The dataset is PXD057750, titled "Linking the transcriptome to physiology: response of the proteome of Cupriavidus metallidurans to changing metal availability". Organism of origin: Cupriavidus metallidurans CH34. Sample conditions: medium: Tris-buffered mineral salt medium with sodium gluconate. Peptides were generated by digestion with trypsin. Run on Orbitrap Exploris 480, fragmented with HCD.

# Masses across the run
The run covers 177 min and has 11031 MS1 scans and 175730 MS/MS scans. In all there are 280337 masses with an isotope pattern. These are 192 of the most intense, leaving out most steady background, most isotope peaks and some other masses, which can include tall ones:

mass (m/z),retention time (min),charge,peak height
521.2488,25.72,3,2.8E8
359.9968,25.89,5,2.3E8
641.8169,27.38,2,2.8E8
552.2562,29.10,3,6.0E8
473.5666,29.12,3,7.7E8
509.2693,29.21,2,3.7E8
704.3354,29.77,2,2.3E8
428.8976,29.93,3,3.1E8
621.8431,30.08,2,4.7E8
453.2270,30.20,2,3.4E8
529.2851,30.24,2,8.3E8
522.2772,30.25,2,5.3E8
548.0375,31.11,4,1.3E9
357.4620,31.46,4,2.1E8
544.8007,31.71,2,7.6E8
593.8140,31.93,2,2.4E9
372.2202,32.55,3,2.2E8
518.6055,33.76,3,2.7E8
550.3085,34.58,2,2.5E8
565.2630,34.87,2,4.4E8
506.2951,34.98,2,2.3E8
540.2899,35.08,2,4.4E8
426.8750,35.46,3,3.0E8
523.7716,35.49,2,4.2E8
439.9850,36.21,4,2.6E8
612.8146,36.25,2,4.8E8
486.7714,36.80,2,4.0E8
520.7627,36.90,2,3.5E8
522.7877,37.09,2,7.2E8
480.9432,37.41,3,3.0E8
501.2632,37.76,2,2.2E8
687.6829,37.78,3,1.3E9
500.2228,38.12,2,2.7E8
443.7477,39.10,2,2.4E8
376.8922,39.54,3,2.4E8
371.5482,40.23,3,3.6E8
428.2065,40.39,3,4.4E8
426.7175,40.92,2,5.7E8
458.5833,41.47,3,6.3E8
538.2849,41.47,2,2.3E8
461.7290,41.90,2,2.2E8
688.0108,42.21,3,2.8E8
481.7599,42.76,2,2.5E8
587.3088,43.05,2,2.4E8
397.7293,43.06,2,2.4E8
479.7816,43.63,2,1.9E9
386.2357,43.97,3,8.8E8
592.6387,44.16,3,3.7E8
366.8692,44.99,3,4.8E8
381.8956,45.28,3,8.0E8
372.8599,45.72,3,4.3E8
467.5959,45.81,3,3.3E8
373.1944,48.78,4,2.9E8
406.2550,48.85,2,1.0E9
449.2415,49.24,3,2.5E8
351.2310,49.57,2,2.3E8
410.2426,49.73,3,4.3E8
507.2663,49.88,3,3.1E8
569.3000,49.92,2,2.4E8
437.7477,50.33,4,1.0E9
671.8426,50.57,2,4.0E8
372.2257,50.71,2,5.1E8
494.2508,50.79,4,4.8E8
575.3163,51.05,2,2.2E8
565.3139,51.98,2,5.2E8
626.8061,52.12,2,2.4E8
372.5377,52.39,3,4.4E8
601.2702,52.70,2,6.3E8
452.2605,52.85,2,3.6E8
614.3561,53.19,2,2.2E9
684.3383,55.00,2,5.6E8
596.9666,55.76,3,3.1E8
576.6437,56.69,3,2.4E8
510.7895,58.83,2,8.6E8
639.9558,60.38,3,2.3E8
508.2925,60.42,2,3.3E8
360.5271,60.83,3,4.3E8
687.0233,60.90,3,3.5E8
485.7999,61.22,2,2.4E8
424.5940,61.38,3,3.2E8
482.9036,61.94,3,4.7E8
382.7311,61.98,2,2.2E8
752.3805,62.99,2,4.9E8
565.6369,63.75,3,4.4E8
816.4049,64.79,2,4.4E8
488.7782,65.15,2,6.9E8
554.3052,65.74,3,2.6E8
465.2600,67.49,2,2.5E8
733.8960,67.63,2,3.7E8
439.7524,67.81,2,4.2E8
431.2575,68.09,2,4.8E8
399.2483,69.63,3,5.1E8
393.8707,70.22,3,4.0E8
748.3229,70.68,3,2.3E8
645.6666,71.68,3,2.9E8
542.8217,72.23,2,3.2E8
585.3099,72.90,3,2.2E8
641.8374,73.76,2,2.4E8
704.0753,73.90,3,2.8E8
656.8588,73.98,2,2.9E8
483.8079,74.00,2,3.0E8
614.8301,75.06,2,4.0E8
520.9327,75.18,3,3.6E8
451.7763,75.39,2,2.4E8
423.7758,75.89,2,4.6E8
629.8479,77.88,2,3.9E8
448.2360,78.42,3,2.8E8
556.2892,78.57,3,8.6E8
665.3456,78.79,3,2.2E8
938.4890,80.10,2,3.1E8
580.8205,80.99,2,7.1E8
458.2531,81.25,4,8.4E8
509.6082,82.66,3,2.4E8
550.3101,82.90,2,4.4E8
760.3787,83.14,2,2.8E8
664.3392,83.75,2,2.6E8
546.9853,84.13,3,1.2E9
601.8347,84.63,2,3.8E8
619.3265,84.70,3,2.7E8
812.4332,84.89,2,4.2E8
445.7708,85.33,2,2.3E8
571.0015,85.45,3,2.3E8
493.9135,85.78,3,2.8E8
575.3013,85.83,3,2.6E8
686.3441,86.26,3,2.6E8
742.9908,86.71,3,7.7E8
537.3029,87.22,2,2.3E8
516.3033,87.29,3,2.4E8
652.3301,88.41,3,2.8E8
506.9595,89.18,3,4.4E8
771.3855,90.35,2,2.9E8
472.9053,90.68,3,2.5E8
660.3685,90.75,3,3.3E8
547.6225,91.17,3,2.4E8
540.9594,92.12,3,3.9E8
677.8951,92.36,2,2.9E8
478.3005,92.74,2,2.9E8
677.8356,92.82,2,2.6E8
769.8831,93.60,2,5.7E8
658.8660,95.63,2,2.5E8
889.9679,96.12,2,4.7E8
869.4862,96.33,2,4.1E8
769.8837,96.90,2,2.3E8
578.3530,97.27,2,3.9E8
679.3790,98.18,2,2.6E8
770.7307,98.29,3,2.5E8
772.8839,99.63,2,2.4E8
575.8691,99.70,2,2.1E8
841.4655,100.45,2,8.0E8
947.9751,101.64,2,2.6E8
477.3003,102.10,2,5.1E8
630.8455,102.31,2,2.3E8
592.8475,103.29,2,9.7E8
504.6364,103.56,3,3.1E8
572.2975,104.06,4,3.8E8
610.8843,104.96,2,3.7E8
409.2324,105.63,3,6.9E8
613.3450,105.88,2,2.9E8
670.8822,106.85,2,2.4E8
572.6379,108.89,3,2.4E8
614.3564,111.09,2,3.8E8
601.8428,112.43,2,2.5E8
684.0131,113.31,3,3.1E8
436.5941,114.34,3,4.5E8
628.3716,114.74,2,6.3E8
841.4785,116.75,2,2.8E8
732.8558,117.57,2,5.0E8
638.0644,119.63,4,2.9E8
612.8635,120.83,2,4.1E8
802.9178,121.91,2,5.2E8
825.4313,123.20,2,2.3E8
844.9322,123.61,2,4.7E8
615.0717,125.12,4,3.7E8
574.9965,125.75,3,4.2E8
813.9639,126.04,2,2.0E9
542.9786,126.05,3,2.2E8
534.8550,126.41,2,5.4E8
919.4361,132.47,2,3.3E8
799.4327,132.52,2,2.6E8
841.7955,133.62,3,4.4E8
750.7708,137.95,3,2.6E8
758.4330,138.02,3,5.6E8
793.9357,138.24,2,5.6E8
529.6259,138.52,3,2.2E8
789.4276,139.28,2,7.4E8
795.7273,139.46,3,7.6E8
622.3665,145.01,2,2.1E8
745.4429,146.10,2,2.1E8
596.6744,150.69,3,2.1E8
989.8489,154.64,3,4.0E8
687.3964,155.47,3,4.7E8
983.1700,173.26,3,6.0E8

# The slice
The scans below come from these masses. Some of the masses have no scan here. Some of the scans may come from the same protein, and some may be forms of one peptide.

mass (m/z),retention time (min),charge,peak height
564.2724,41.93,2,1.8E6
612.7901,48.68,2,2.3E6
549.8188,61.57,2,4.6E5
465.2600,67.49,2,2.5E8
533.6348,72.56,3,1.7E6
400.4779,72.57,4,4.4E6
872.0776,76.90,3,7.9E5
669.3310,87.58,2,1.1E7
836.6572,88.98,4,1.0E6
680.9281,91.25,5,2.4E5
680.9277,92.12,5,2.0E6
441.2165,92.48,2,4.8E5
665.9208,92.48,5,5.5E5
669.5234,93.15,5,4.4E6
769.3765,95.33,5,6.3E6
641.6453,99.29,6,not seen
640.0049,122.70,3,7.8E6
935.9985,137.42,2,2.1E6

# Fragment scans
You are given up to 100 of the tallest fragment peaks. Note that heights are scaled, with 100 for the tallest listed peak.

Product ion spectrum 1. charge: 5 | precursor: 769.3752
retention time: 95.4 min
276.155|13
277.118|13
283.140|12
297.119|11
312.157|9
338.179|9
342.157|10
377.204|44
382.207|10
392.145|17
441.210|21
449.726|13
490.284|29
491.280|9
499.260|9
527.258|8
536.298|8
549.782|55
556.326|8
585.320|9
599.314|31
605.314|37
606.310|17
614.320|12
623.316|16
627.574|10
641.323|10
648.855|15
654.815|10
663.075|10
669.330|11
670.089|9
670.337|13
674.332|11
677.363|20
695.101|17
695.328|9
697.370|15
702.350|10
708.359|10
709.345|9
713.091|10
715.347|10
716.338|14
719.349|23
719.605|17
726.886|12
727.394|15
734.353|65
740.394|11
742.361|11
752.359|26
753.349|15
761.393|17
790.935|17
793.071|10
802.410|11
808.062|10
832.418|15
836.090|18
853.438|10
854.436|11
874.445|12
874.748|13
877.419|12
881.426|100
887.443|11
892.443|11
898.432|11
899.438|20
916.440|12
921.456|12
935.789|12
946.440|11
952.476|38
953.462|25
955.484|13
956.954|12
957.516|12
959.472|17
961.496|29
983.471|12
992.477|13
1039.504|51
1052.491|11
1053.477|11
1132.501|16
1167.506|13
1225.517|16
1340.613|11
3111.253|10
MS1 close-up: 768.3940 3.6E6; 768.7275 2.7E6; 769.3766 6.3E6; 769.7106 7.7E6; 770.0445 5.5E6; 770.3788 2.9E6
Leading candidate: TVGDKLEAFHVVGVKPGFNNHEENGQSAFEDITEK - fairly confident
Fragment assignments: y2+ 276.155 | y3+ 377.204 | internal-FED 392.145 | y7++ 441.210 | y4+ 490.284 | b10++ 549.782 | b11++ 599.314 | y5+ 605.314 | b12++ 648.855 | b13++ 677.363 | y6-H2O+ 716.338 | b14++ 726.886 | b14++ M+1 727.394 | y6+ 734.353 | b15++ 790.935 | y7+ 881.426 | y8+ 952.476 | b9+ 961.496 | y9+ 1039.504

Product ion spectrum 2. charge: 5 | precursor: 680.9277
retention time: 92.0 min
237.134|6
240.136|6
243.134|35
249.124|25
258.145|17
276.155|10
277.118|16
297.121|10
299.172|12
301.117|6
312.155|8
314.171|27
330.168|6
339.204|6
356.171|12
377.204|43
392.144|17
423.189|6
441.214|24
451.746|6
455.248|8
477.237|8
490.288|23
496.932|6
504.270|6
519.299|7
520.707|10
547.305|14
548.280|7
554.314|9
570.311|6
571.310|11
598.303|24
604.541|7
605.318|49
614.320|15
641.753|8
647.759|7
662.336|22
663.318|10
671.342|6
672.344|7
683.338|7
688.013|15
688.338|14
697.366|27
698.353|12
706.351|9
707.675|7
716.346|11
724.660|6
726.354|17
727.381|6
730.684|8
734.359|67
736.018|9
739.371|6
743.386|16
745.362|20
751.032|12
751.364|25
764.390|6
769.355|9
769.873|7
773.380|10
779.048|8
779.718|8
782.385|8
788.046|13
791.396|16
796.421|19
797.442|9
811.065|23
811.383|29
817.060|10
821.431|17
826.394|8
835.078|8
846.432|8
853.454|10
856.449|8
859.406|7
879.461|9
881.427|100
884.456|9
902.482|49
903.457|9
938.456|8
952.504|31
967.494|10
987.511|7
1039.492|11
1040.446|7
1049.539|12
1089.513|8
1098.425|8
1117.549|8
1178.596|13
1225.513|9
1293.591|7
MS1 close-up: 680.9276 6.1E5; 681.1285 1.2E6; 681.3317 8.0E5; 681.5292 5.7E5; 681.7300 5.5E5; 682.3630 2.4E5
Against scan 1, this peptide measures about 442.24 Da lighter. The peaks in common include that scan's y2+, y3+, y4+, y5+, y6+, y7+, y7++ and y9+.
Leading candidate: LEAFHVVGVK(+58.01)PGFNNHEENGQSAFEDITEK - tentative
Fragment assignments: y4-NH3++ 237.134 | b2+ 243.134 | internal-FE-CO 249.124 | y2-H2O+ 258.145 | y2+ 276.155 | internal-FE 277.118 | internal-ENG 301.117 | internal-DIT-H2O 312.155 | b3+ 314.171 | internal-DIT 330.168 | internal-AFH 356.171 | y3+ 377.204 | internal-FED 392.144 | y7++ 441.214 | y4+ 490.288 | b5+ 598.303 | y5+ 605.318 | b18+++ 688.338 | b6+ 697.366 | y6-H2O+ 716.346 | b19+++ 726.354 | y6+ 734.359 | b20+++ 745.362 | b21+++ 788.046 | b7+ 796.421 | b22+++ 817.060 | b8+ 853.454 | y7+ 881.427 | b17++ 967.494 | y9+ 1039.492 | b20++ 1117.549

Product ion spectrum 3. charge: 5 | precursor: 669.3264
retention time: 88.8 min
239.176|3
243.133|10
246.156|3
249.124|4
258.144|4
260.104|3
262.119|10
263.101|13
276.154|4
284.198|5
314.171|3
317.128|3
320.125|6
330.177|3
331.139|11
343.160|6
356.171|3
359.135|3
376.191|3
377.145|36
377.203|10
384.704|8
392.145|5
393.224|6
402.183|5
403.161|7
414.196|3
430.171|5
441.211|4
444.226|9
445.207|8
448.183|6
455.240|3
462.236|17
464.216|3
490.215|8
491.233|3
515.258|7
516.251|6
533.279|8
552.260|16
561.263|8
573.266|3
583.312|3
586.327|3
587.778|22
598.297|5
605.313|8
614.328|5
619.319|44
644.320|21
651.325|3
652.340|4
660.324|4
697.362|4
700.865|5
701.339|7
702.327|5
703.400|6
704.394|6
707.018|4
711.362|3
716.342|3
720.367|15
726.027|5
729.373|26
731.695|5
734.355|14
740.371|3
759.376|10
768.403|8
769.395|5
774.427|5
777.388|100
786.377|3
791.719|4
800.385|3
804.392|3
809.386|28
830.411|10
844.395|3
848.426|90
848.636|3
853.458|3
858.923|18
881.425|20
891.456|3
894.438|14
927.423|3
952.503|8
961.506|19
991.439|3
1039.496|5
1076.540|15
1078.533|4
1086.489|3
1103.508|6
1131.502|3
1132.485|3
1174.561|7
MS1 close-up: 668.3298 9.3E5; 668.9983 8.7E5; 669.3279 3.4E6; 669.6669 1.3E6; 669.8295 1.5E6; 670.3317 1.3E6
Relative to scan 1, this peptide measures about 500.24 Da lighter. Recurring here: scan 1's y2+, y3+, y5+, y6+, y7+, y7++ and y9+.
Leading candidate: LEAFHVVGVKPGFNNHEENGQSAFEDITEK - fairly confident
Fragment assignments: b2+ 243.133 | y2-H2O+ 258.144 | y2+ 276.154 | b3+ 314.171 | y3+ 377.203 | b11+++ 393.224 | y7++ 441.211 | b5+ 598.297 | y5+ 605.313 | b6+ 697.362 | b19+++ 707.018 | y6-H2O+ 716.342 | b20+++ 726.027 | y6+ 734.355 | b8+ 853.458 | y7+ 881.425 | y9+ 1039.496
Likely interfering peptide: GGFDLAGTPEFAR, 2+, precursor 669.33. Ions: y2+ 246.156 | b3+ 262.119 | b4+ 377.145 | b6+ 561.263 | y5+ 619.319 | y6+ 720.367 | y7+ 777.388 | y8+ 848.426 | y9+ 961.506 | y10+ 1076.540

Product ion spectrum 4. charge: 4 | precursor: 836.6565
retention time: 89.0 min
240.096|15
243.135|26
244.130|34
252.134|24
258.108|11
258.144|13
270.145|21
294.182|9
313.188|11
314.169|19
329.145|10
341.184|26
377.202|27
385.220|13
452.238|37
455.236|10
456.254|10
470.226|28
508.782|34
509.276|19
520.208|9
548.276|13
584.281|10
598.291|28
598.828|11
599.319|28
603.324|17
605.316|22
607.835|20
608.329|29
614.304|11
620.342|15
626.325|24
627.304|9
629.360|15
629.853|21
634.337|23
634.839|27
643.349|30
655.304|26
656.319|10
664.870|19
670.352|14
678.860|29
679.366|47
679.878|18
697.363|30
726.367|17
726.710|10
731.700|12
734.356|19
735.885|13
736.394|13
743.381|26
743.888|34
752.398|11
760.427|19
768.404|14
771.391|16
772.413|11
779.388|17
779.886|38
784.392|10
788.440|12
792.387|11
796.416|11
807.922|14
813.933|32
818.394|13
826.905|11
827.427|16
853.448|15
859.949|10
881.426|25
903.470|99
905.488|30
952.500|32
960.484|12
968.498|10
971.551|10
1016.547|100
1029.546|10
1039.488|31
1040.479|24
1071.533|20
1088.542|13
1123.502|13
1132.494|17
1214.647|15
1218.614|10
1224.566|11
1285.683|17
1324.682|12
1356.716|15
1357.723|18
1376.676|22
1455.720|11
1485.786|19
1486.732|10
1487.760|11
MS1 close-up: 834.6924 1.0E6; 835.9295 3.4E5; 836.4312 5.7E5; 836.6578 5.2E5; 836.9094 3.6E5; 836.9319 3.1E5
Leading candidate: LEAFHVVGVKPGFNNHEENGQSAFEDITEK isolated at M+1 - leaning; alternatively LEAFHVVGVKPGFNNHEEN(+0.98)GQSAFEDITEK - doubtful
Either deamidation, or the instrument picked a heavier isotope.
Fragment assignments (best match): b2+ 243.135 | y2-H2O+ 258.144 | b3+ 314.169 | y3+ 377.202 | y10++ 584.281 | b5+ 598.291 | y5+ 605.316 | b6-H2O+ 679.366 | b6+ 697.363 | y6+ 734.356 | b15-H2O++ 796.416 | b8+ 853.448 | y7+ 881.426 | y9+ 1039.488 | b20++ 1088.542 | y20-NH3++ 1123.502 | y11+ 1224.566

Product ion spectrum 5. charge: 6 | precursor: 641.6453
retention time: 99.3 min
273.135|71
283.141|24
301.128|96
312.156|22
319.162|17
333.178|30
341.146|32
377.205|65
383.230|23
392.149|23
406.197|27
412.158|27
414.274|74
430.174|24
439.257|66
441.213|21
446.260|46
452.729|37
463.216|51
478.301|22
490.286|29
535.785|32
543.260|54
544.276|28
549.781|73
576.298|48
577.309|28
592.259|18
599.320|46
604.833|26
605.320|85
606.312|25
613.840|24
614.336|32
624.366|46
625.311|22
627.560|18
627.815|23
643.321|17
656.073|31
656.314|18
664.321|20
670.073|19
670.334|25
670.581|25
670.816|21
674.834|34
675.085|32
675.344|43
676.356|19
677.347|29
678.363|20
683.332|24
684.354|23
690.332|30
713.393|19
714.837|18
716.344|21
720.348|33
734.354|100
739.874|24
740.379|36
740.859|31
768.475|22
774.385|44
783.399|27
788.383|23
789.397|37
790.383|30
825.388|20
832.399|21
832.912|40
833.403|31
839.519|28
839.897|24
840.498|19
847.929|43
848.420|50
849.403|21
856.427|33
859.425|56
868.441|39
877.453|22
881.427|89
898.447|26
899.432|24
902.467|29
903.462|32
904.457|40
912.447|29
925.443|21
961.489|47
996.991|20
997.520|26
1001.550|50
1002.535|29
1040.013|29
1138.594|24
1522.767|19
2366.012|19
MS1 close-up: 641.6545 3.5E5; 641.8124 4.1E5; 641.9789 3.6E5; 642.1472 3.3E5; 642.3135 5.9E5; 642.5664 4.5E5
Leading candidate: TVGDKLEAFHVVGVKPGFNNHEEN(+0.98)GQSAFEDITEK isolated at M+1 - doubtful; alternatively TVGDKLEAFHVVGVKPGFN(+0.98)NHEENGQSAFEDITEK isolated at M+1 - doubtful; alternatively TVGDKLEAFHVVGVKPGFNN(+0.98)HEENGQSAFEDITEK isolated at M+1 - doubtful
Fragment assignments (best match): y3+ 377.205 | y7++ 441.213 | y4+ 490.286 | b10++ 549.781 | b11++ 599.320 | y5+ 605.320 | y6-H2O+ 716.344 | y6+ 734.354 | y7+ 881.427 | b9+ 961.489

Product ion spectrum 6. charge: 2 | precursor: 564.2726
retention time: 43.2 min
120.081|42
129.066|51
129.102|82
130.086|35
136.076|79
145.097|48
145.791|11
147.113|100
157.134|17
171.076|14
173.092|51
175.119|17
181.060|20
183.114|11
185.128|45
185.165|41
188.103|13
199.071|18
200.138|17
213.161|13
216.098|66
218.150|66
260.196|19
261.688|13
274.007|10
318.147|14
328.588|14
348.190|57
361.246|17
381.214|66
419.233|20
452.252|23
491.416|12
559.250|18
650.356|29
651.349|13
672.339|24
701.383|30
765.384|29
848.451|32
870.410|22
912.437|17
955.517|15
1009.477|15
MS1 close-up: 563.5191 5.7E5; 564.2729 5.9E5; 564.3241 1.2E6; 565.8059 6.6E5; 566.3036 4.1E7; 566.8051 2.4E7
Leading candidate: no confident match

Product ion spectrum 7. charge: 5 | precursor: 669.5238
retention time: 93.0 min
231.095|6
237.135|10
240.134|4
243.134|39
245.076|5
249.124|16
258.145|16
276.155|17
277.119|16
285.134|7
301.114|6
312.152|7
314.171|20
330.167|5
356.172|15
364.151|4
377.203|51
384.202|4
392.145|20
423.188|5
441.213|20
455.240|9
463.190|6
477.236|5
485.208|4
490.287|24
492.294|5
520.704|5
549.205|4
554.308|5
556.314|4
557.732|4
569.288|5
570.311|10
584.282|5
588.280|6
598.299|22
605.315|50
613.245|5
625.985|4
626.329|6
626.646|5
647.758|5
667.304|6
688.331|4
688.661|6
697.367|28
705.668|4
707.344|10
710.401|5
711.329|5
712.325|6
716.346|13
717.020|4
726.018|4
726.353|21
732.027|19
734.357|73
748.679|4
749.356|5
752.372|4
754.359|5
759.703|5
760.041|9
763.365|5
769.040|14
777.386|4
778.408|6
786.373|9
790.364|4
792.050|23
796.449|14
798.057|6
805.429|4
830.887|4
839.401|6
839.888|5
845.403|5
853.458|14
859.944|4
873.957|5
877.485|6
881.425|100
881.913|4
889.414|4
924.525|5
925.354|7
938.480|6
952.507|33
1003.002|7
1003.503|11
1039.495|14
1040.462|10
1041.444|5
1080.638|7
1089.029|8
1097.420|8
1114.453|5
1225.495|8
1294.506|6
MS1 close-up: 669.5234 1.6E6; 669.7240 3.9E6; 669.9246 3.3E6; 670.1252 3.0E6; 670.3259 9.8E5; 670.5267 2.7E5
Relative to scan 3, this peptide measures about 0.99 Da heavier. Shared peaks include that scan's b8+, y2+, y3+, y5+, y6+, y7+, y7++ and y9+. Moved by the same mass, divided by the ion's charge: scan 3's b19+++ to 707.344, b20+++ to 726.353.
Leading candidate: LEAFHVVGVKPGFNNHEEN(+0.98)GQSAFEDITEK - fairly confident
Fragment assignments: internal-TE 231.095 | y4-NH3++ 237.135 | b2+ 243.134 | internal-EN(+0.98) 245.076 | internal-FE-CO 249.124 | y2-H2O+ 258.145 | y2+ 276.155 | internal-FE 277.119 | internal-FH 285.134 | internal-N(+0.98)GQ 301.114 | b3+ 314.171 | internal-DIT 330.167 | internal-AFH 356.172 | y3+ 377.203 | internal-FHV 384.202 | internal-FED 392.145 | y7++ 441.213 | internal-AFHV 455.240 | y4+ 490.287 | y10++ 584.282 | b5+ 598.299 | y5+ 605.315 | b17+++ 625.985 | b6+ 697.367 | b19+++ 707.344 | y6-H2O+ 716.346 | b20+++ 726.353 | y6+ 734.357 | b21+++ 769.040 | b22+++ 798.057 | b15++ 805.429 | b8+ 853.458 | b16++ 873.957 | y7+ 881.425 | b17++ 938.480 | b18++ 1003.002 | b18++ M+1 1003.503 | y9+ 1039.495 | b20++ 1089.029

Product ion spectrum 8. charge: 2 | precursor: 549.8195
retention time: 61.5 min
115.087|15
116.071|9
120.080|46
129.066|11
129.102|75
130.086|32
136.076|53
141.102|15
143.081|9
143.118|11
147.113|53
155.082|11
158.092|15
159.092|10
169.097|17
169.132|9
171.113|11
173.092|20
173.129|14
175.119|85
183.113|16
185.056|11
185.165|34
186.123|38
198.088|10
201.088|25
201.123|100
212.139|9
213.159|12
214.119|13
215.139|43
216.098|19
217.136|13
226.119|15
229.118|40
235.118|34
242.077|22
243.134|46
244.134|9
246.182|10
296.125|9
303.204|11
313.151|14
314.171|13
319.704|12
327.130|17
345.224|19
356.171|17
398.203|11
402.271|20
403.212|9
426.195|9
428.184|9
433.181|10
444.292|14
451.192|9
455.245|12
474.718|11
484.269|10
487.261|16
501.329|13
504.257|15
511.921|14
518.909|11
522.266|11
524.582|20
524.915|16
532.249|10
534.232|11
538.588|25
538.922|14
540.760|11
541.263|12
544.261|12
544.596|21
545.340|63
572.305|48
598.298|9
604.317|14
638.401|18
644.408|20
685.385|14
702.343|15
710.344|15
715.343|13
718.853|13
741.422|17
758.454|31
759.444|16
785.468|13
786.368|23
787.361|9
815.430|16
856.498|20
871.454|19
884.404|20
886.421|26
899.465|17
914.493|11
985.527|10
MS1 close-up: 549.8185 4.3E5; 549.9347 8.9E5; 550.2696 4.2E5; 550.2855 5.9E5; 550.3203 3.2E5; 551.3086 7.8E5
Relative to scan 3, this peptide measures about 2243.97 Da lighter. Shared peaks include scan 3's b2+, b3+ and b5+.
Leading candidate: LEAFHVVGVK - confident
Fragment assignments: imm F 120.080 | y1-H2O+ 129.102 | y1-NH3+ 130.086 | y1+ 147.113 | a2+ 215.139 | b2+ 243.134 | y2+ 246.182 | y3+ 303.204 | b3+ 314.171 | y6++ 319.704 | y4+ 402.271 | y9-H2O++ 484.269 | b5+ 598.298 | y6+ 638.401 | y7+ 785.468 | y8+ 856.498

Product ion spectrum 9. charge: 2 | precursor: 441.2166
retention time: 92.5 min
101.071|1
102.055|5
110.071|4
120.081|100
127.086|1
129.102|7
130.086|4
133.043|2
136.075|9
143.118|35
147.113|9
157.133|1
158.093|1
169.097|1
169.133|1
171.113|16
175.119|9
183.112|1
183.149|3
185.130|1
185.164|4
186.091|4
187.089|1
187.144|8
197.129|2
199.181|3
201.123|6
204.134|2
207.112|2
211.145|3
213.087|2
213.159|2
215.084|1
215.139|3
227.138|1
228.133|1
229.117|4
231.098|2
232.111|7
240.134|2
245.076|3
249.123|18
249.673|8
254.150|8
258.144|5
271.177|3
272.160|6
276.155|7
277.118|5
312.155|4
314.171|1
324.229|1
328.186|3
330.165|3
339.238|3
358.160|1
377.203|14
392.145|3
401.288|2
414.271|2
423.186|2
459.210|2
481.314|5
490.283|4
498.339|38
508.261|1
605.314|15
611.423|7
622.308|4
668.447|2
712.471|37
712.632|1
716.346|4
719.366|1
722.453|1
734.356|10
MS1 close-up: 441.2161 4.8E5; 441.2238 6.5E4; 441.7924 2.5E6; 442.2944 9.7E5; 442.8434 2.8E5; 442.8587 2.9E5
Compared with scan 3, this peptide measures about 2461.18 Da lighter. The peaks in common include scan 3's y2+, y3+, y5+ and y6+.
Leading candidate: FEDITEK - confident
Fragment assignments: imm E 102.055 | imm F 120.081 | y1-H2O+ 129.102 | y1-NH3+ 130.086 | y1+ 147.113 | a2+ 249.123 | y2-H2O+ 258.144 | y2+ 276.155 | b2+ 277.118 | internal-DIT-H2O 312.155 | internal-DIT 330.165 | internal-EDI 358.160 | y3+ 377.203 | b3+ 392.145 | internal-EDIT 459.210 | y4+ 490.283 | y5+ 605.314 | y6-H2O+ 716.346 | y6+ 734.356

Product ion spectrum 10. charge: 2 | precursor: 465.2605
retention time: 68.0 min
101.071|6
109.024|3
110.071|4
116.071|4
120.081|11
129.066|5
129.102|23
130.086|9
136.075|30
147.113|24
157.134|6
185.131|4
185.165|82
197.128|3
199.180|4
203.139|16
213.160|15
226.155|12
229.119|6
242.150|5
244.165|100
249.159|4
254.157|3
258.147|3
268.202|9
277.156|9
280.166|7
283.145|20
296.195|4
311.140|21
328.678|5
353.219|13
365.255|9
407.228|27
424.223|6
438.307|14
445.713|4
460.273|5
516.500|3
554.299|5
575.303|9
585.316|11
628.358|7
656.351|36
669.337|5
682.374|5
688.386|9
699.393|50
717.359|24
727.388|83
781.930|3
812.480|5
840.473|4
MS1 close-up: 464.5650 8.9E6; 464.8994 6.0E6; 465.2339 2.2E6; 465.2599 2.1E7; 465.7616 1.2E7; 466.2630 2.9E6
Leading candidate: VIYFYPK - tentative; alternatively VLYFYPK - tentative
These differ only by I and L, which have the same mass.
Fragment assignments (best match): imm F 120.081 | y1-H2O+ 129.102 | y1-NH3+ 130.086 | imm Y 136.075 | y1+ 147.113 | a2+ 185.165 | b2+ 213.160 | y2-H2O+ 226.155 | y2+ 244.165 | internal-IY-CO 249.159 | internal-IY 277.156 | internal-YF-CO 283.145 | internal-YF 311.140 | y3+ 407.228 | internal-IYF 424.223 | y4+ 554.299 | y5+ 717.359
Likely interfering peptide: GALLDLAEK, 2+, precursor 465.27. Ions: b2+ 129.066 | b3+ 242.150 | y4+ 460.273 | y5+ 575.303 | y6+ 688.386

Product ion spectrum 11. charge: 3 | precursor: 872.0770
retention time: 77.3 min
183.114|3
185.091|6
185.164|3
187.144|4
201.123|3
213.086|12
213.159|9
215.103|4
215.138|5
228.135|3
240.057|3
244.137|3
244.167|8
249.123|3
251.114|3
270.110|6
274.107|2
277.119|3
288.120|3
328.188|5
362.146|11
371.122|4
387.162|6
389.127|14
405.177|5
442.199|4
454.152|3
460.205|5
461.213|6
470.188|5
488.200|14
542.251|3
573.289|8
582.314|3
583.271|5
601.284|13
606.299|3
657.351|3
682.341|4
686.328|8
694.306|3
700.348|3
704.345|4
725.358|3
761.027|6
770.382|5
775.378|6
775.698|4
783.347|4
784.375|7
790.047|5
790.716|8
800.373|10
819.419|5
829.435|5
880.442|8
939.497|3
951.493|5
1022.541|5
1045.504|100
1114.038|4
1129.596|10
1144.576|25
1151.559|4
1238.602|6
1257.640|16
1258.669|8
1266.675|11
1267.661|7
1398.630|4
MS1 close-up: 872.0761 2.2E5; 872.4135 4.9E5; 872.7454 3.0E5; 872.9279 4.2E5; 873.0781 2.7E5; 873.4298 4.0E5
Leading candidate: no reliable match
Some peaks fit a peptide that may have been co-isolated: TGDDVLVPENVYGPNR, 2+, precursor 872.93. Ions: b4+ 389.127 | b5+ 488.200 | b6+ 601.284 | y5+ 606.299 | b7+ 700.348 | y9+ 1045.504 | y10+ 1144.576

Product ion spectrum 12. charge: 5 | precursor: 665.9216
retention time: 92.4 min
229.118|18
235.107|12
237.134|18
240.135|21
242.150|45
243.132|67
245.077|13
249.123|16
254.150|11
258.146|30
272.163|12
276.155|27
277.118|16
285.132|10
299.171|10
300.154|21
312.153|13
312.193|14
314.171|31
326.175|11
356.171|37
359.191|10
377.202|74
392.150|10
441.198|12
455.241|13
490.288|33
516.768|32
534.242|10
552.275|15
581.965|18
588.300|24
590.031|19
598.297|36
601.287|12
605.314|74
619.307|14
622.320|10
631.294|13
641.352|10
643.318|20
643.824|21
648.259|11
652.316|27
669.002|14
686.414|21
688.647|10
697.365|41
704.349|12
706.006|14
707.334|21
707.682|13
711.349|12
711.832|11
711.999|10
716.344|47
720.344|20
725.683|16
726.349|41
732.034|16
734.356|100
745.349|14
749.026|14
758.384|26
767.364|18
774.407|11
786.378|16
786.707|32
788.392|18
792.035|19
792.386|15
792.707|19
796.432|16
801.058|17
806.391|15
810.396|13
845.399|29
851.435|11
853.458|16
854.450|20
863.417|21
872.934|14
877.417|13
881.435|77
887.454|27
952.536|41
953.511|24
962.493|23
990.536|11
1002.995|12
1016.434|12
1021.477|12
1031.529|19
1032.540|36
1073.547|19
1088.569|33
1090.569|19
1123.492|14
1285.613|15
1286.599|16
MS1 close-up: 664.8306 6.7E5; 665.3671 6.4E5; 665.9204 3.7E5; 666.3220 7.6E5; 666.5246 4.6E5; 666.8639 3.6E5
Leading candidate: LEAFHVVGVKPGFNNHEEN(-17.03)GQSAFEDITEK - tentative; alternatively LEAFHVVGVKPGFNNHEENGQ(-17.03)SAFEDITEK - doubtful; alternatively LEAFHVVGVKPGFN(-17.03)NHEENGQSAFEDITEK - doubtful; alternatively LEAFHVVGVKPGFNN(-17.03)HEENGQSAFEDITEK - doubtful
These differ only in where the modification sits.
Fragment assignments (best match): y4-NH3++ 237.134 | b2+ 243.132 | y2-H2O+ 258.146 | y2+ 276.155 | b3+ 314.171 | internal-AFH 356.171 | y3-H2O+ 359.191 | y3+ 377.202 | internal-AFHV 455.241 | y4+ 490.288 | b5+ 598.297 | y5+ 605.314 | b18+++ 669.002 | b6+ 697.365 | y6-H2O+ 716.344 | b20+++ 720.344 | y6+ 734.356 | b22+++ 792.035 | b7+ 796.432 | b8+ 853.458 | y7-H2O+ 863.417 | y7+ 881.435 | b9+ 952.536 | b18++ 1002.995 | y9-H2O+ 1021.477 | y20++ 1123.492

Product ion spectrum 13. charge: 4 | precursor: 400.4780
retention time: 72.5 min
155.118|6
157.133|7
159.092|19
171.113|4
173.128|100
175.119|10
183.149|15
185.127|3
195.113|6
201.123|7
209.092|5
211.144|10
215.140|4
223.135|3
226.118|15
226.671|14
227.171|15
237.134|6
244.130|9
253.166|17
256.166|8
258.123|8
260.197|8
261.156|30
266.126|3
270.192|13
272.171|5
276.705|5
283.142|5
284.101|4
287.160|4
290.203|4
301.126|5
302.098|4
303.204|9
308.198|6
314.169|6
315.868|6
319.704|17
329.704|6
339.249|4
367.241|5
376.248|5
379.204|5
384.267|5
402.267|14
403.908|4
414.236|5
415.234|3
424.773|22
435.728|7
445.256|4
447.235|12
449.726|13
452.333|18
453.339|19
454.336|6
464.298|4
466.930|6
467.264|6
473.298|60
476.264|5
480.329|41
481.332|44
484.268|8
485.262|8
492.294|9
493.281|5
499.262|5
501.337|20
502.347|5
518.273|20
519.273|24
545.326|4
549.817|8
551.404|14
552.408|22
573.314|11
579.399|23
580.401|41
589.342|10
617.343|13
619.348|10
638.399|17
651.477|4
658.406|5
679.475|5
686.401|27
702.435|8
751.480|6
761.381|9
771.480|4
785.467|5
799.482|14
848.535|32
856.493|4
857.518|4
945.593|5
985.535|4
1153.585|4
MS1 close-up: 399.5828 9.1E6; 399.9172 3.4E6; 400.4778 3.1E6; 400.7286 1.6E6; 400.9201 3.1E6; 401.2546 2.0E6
Against scan 8, this peptide measures about 500.26 Da heavier. Shared peaks include scan 8's y3+, y4+, y6+, y6++, y7+ and y8+.
Leading candidate: TVGDKLEAFHVVGVK - confident
Fragment assignments: a2+ 173.128 | b2+ 201.123 | y3+ 303.204 | y6++ 319.704 | y4+ 402.267 | y13+++ 466.930 | y13+++ M+1 467.264 | y9-H2O++ 484.268 | y9++ 493.281 | y5+ 501.337 | y10++ 549.817 | y6+ 638.399 | y7+ 785.467 | y8+ 856.493 | y9+ 985.535

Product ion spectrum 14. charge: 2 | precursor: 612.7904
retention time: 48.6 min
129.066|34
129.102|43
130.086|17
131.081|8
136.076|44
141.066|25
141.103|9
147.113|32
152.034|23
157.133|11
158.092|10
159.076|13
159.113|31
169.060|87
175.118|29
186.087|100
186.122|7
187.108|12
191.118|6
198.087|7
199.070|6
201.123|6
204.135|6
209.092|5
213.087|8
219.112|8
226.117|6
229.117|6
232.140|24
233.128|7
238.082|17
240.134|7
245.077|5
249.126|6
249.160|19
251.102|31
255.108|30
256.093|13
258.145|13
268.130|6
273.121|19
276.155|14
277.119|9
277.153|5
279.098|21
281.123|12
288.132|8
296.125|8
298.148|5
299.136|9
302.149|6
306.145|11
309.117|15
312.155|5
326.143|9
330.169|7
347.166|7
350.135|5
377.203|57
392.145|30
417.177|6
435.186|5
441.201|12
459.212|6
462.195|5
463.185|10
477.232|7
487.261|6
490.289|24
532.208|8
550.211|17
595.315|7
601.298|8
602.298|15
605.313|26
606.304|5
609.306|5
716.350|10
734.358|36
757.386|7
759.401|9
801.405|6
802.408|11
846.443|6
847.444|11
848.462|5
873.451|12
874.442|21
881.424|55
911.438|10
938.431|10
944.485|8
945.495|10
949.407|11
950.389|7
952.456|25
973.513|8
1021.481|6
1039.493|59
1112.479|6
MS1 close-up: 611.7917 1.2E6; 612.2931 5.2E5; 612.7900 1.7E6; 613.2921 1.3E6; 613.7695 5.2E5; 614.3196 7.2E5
Relative to scan 9, the neutral mass is about 343.15 Da heavier. The peaks in common include that scan's y1+, y2+, y3+, y4+, y5+ and y6+.
Leading candidate: GQSAFEDITEK - confident
Fragment assignments: y1-H2O+ 129.102 | y1-NH3+ 130.086 | internal-SA-CO 131.081 | internal-SA-H2O 141.066 | y1+ 147.113 | a2+ 158.092 | internal-SA 159.076 | b2-NH3+ 169.060 | b2+ 186.087 | internal-AF-CO 191.118 | internal-DI-CO 201.123 | internal-AF 219.112 | internal-DI 229.117 | internal-ED 245.077 | b3-H2O+ 255.108 | b3-NH3+ 256.093 | y2-H2O+ 258.145 | b3+ 273.121 | y2+ 276.155 | internal-FE 277.119 | internal-SAF-H2O 288.132 | internal-SAF 306.145 | b4-H2O+ 326.143 | y3+ 377.203 | internal-FED 392.145 | internal-SAFE 435.186 | internal-AFED 463.185 | y4+ 490.289 | y5+ 605.313 | y6-H2O+ 716.350 | y6+ 734.358 | y7+ 881.424 | y8+ 952.456 | y9-H2O+ 1021.481 | y9+ 1039.493

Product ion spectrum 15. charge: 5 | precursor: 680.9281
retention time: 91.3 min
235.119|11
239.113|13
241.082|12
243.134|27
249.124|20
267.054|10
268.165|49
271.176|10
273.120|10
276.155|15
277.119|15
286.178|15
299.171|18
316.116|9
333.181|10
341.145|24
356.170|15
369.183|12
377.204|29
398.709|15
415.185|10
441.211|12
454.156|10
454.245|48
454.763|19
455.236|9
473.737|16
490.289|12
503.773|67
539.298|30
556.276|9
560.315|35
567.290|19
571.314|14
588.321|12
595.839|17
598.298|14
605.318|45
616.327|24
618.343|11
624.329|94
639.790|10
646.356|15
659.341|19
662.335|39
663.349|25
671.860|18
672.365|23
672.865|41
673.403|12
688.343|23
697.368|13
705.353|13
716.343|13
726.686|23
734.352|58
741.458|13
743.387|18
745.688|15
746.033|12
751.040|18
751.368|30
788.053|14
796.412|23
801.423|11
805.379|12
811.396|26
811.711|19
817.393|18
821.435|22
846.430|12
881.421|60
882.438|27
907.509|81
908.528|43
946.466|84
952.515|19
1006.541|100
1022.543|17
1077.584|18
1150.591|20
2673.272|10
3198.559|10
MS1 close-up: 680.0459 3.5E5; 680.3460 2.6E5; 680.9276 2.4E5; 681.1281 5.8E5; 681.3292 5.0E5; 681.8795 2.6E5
Leading candidate: LEAFHVVGVK(+58.01)PGFNNHEENGQSAFEDITEK - doubtful
Fragment assignments: b2+ 243.134 | y2+ 276.155 | a3+ 286.178 | y3+ 377.204 | y7++ 441.211 | y4+ 490.289 | b5+ 598.298 | y5+ 605.318 | b11++ 618.343 | b18+++ 688.343 | b6+ 697.368 | y6-H2O+ 716.343 | y6+ 734.352 | b21+++ 788.053 | y7+ 881.421 | b9+ 952.515

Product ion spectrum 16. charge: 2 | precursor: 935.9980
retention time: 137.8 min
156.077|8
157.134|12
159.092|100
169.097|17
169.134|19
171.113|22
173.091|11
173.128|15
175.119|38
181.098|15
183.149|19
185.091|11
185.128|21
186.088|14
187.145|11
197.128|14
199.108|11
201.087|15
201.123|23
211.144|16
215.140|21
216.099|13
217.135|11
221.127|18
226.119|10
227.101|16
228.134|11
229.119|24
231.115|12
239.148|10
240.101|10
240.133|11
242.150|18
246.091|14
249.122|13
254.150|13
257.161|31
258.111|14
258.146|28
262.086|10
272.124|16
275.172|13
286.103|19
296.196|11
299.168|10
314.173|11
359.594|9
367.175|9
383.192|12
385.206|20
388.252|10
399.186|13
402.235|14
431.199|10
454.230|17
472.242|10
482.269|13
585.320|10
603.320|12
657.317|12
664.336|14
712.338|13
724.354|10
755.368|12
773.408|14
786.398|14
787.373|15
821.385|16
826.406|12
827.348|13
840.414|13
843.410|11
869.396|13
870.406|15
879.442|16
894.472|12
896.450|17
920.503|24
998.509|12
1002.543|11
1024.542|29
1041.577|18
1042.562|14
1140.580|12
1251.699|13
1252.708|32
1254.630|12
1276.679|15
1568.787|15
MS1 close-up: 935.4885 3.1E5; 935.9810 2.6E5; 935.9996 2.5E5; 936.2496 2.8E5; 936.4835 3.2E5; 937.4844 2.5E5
Leading candidate: unassigned

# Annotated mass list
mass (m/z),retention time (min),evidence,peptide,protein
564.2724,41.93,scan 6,unlabelled,-
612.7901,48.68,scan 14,GQSAFEDITEK,ahpC
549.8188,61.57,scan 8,LEAFHVVGVK,ahpC
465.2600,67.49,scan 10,VIYFYPK (I or L uncertain),ahpC
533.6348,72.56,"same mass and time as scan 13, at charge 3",TVGDKLEAFHVVGVK,ahpC
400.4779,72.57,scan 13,TVGDKLEAFHVVGVK,ahpC
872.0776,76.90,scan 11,unlabelled,-
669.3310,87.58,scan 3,LEAFHVVGVKPGFNNHEENGQSAFEDITEK,ahpC
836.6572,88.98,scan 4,LEAFHVVGVKPGFNNHEENGQSAFEDITEK isolated at M+1 (uncertain),ahpC
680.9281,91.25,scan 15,LEAFHVVGVK(+58.01)PGFNNHEENGQSAFEDITEK (only a guess),"ahpC, if the peptide is right"
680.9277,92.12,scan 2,LEAFHVVGVK(+58.01)PGFNNHEENGQSAFEDITEK (uncertain),"ahpC, if the peptide is right"
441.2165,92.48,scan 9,FEDITEK,ahpC
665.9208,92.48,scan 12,LEAFHVVGVKPGFNNHEEN(-17.03)GQSAFEDITEK (only a guess),"ahpC, if the peptide is right"
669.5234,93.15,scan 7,LEAFHVVGVKPGFNNHEEN(+0.98)GQSAFEDITEK,ahpC
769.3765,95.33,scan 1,TVGDKLEAFHVVGVKPGFNNHEENGQSAFEDITEK,ahpC
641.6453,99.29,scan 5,TVGDKLEAFHVVGVKPGFNNHEEN(+0.98)GQSAFEDITEK isolated at M+1 (only a guess),"ahpC, if the peptide is right"
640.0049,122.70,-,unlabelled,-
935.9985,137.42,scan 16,unlabelled,-

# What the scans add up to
- Scans 1, 3, 4, 7, 8, 9, 10, 13 and 14: 7 peptides of Alkyl hydroperoxide reductase C (ahpC, Q1LLZ7). These scans cover residues 3-37 and 45-51 of its 182 residues. Scans 2, 5, 12 and 15 may belong here too.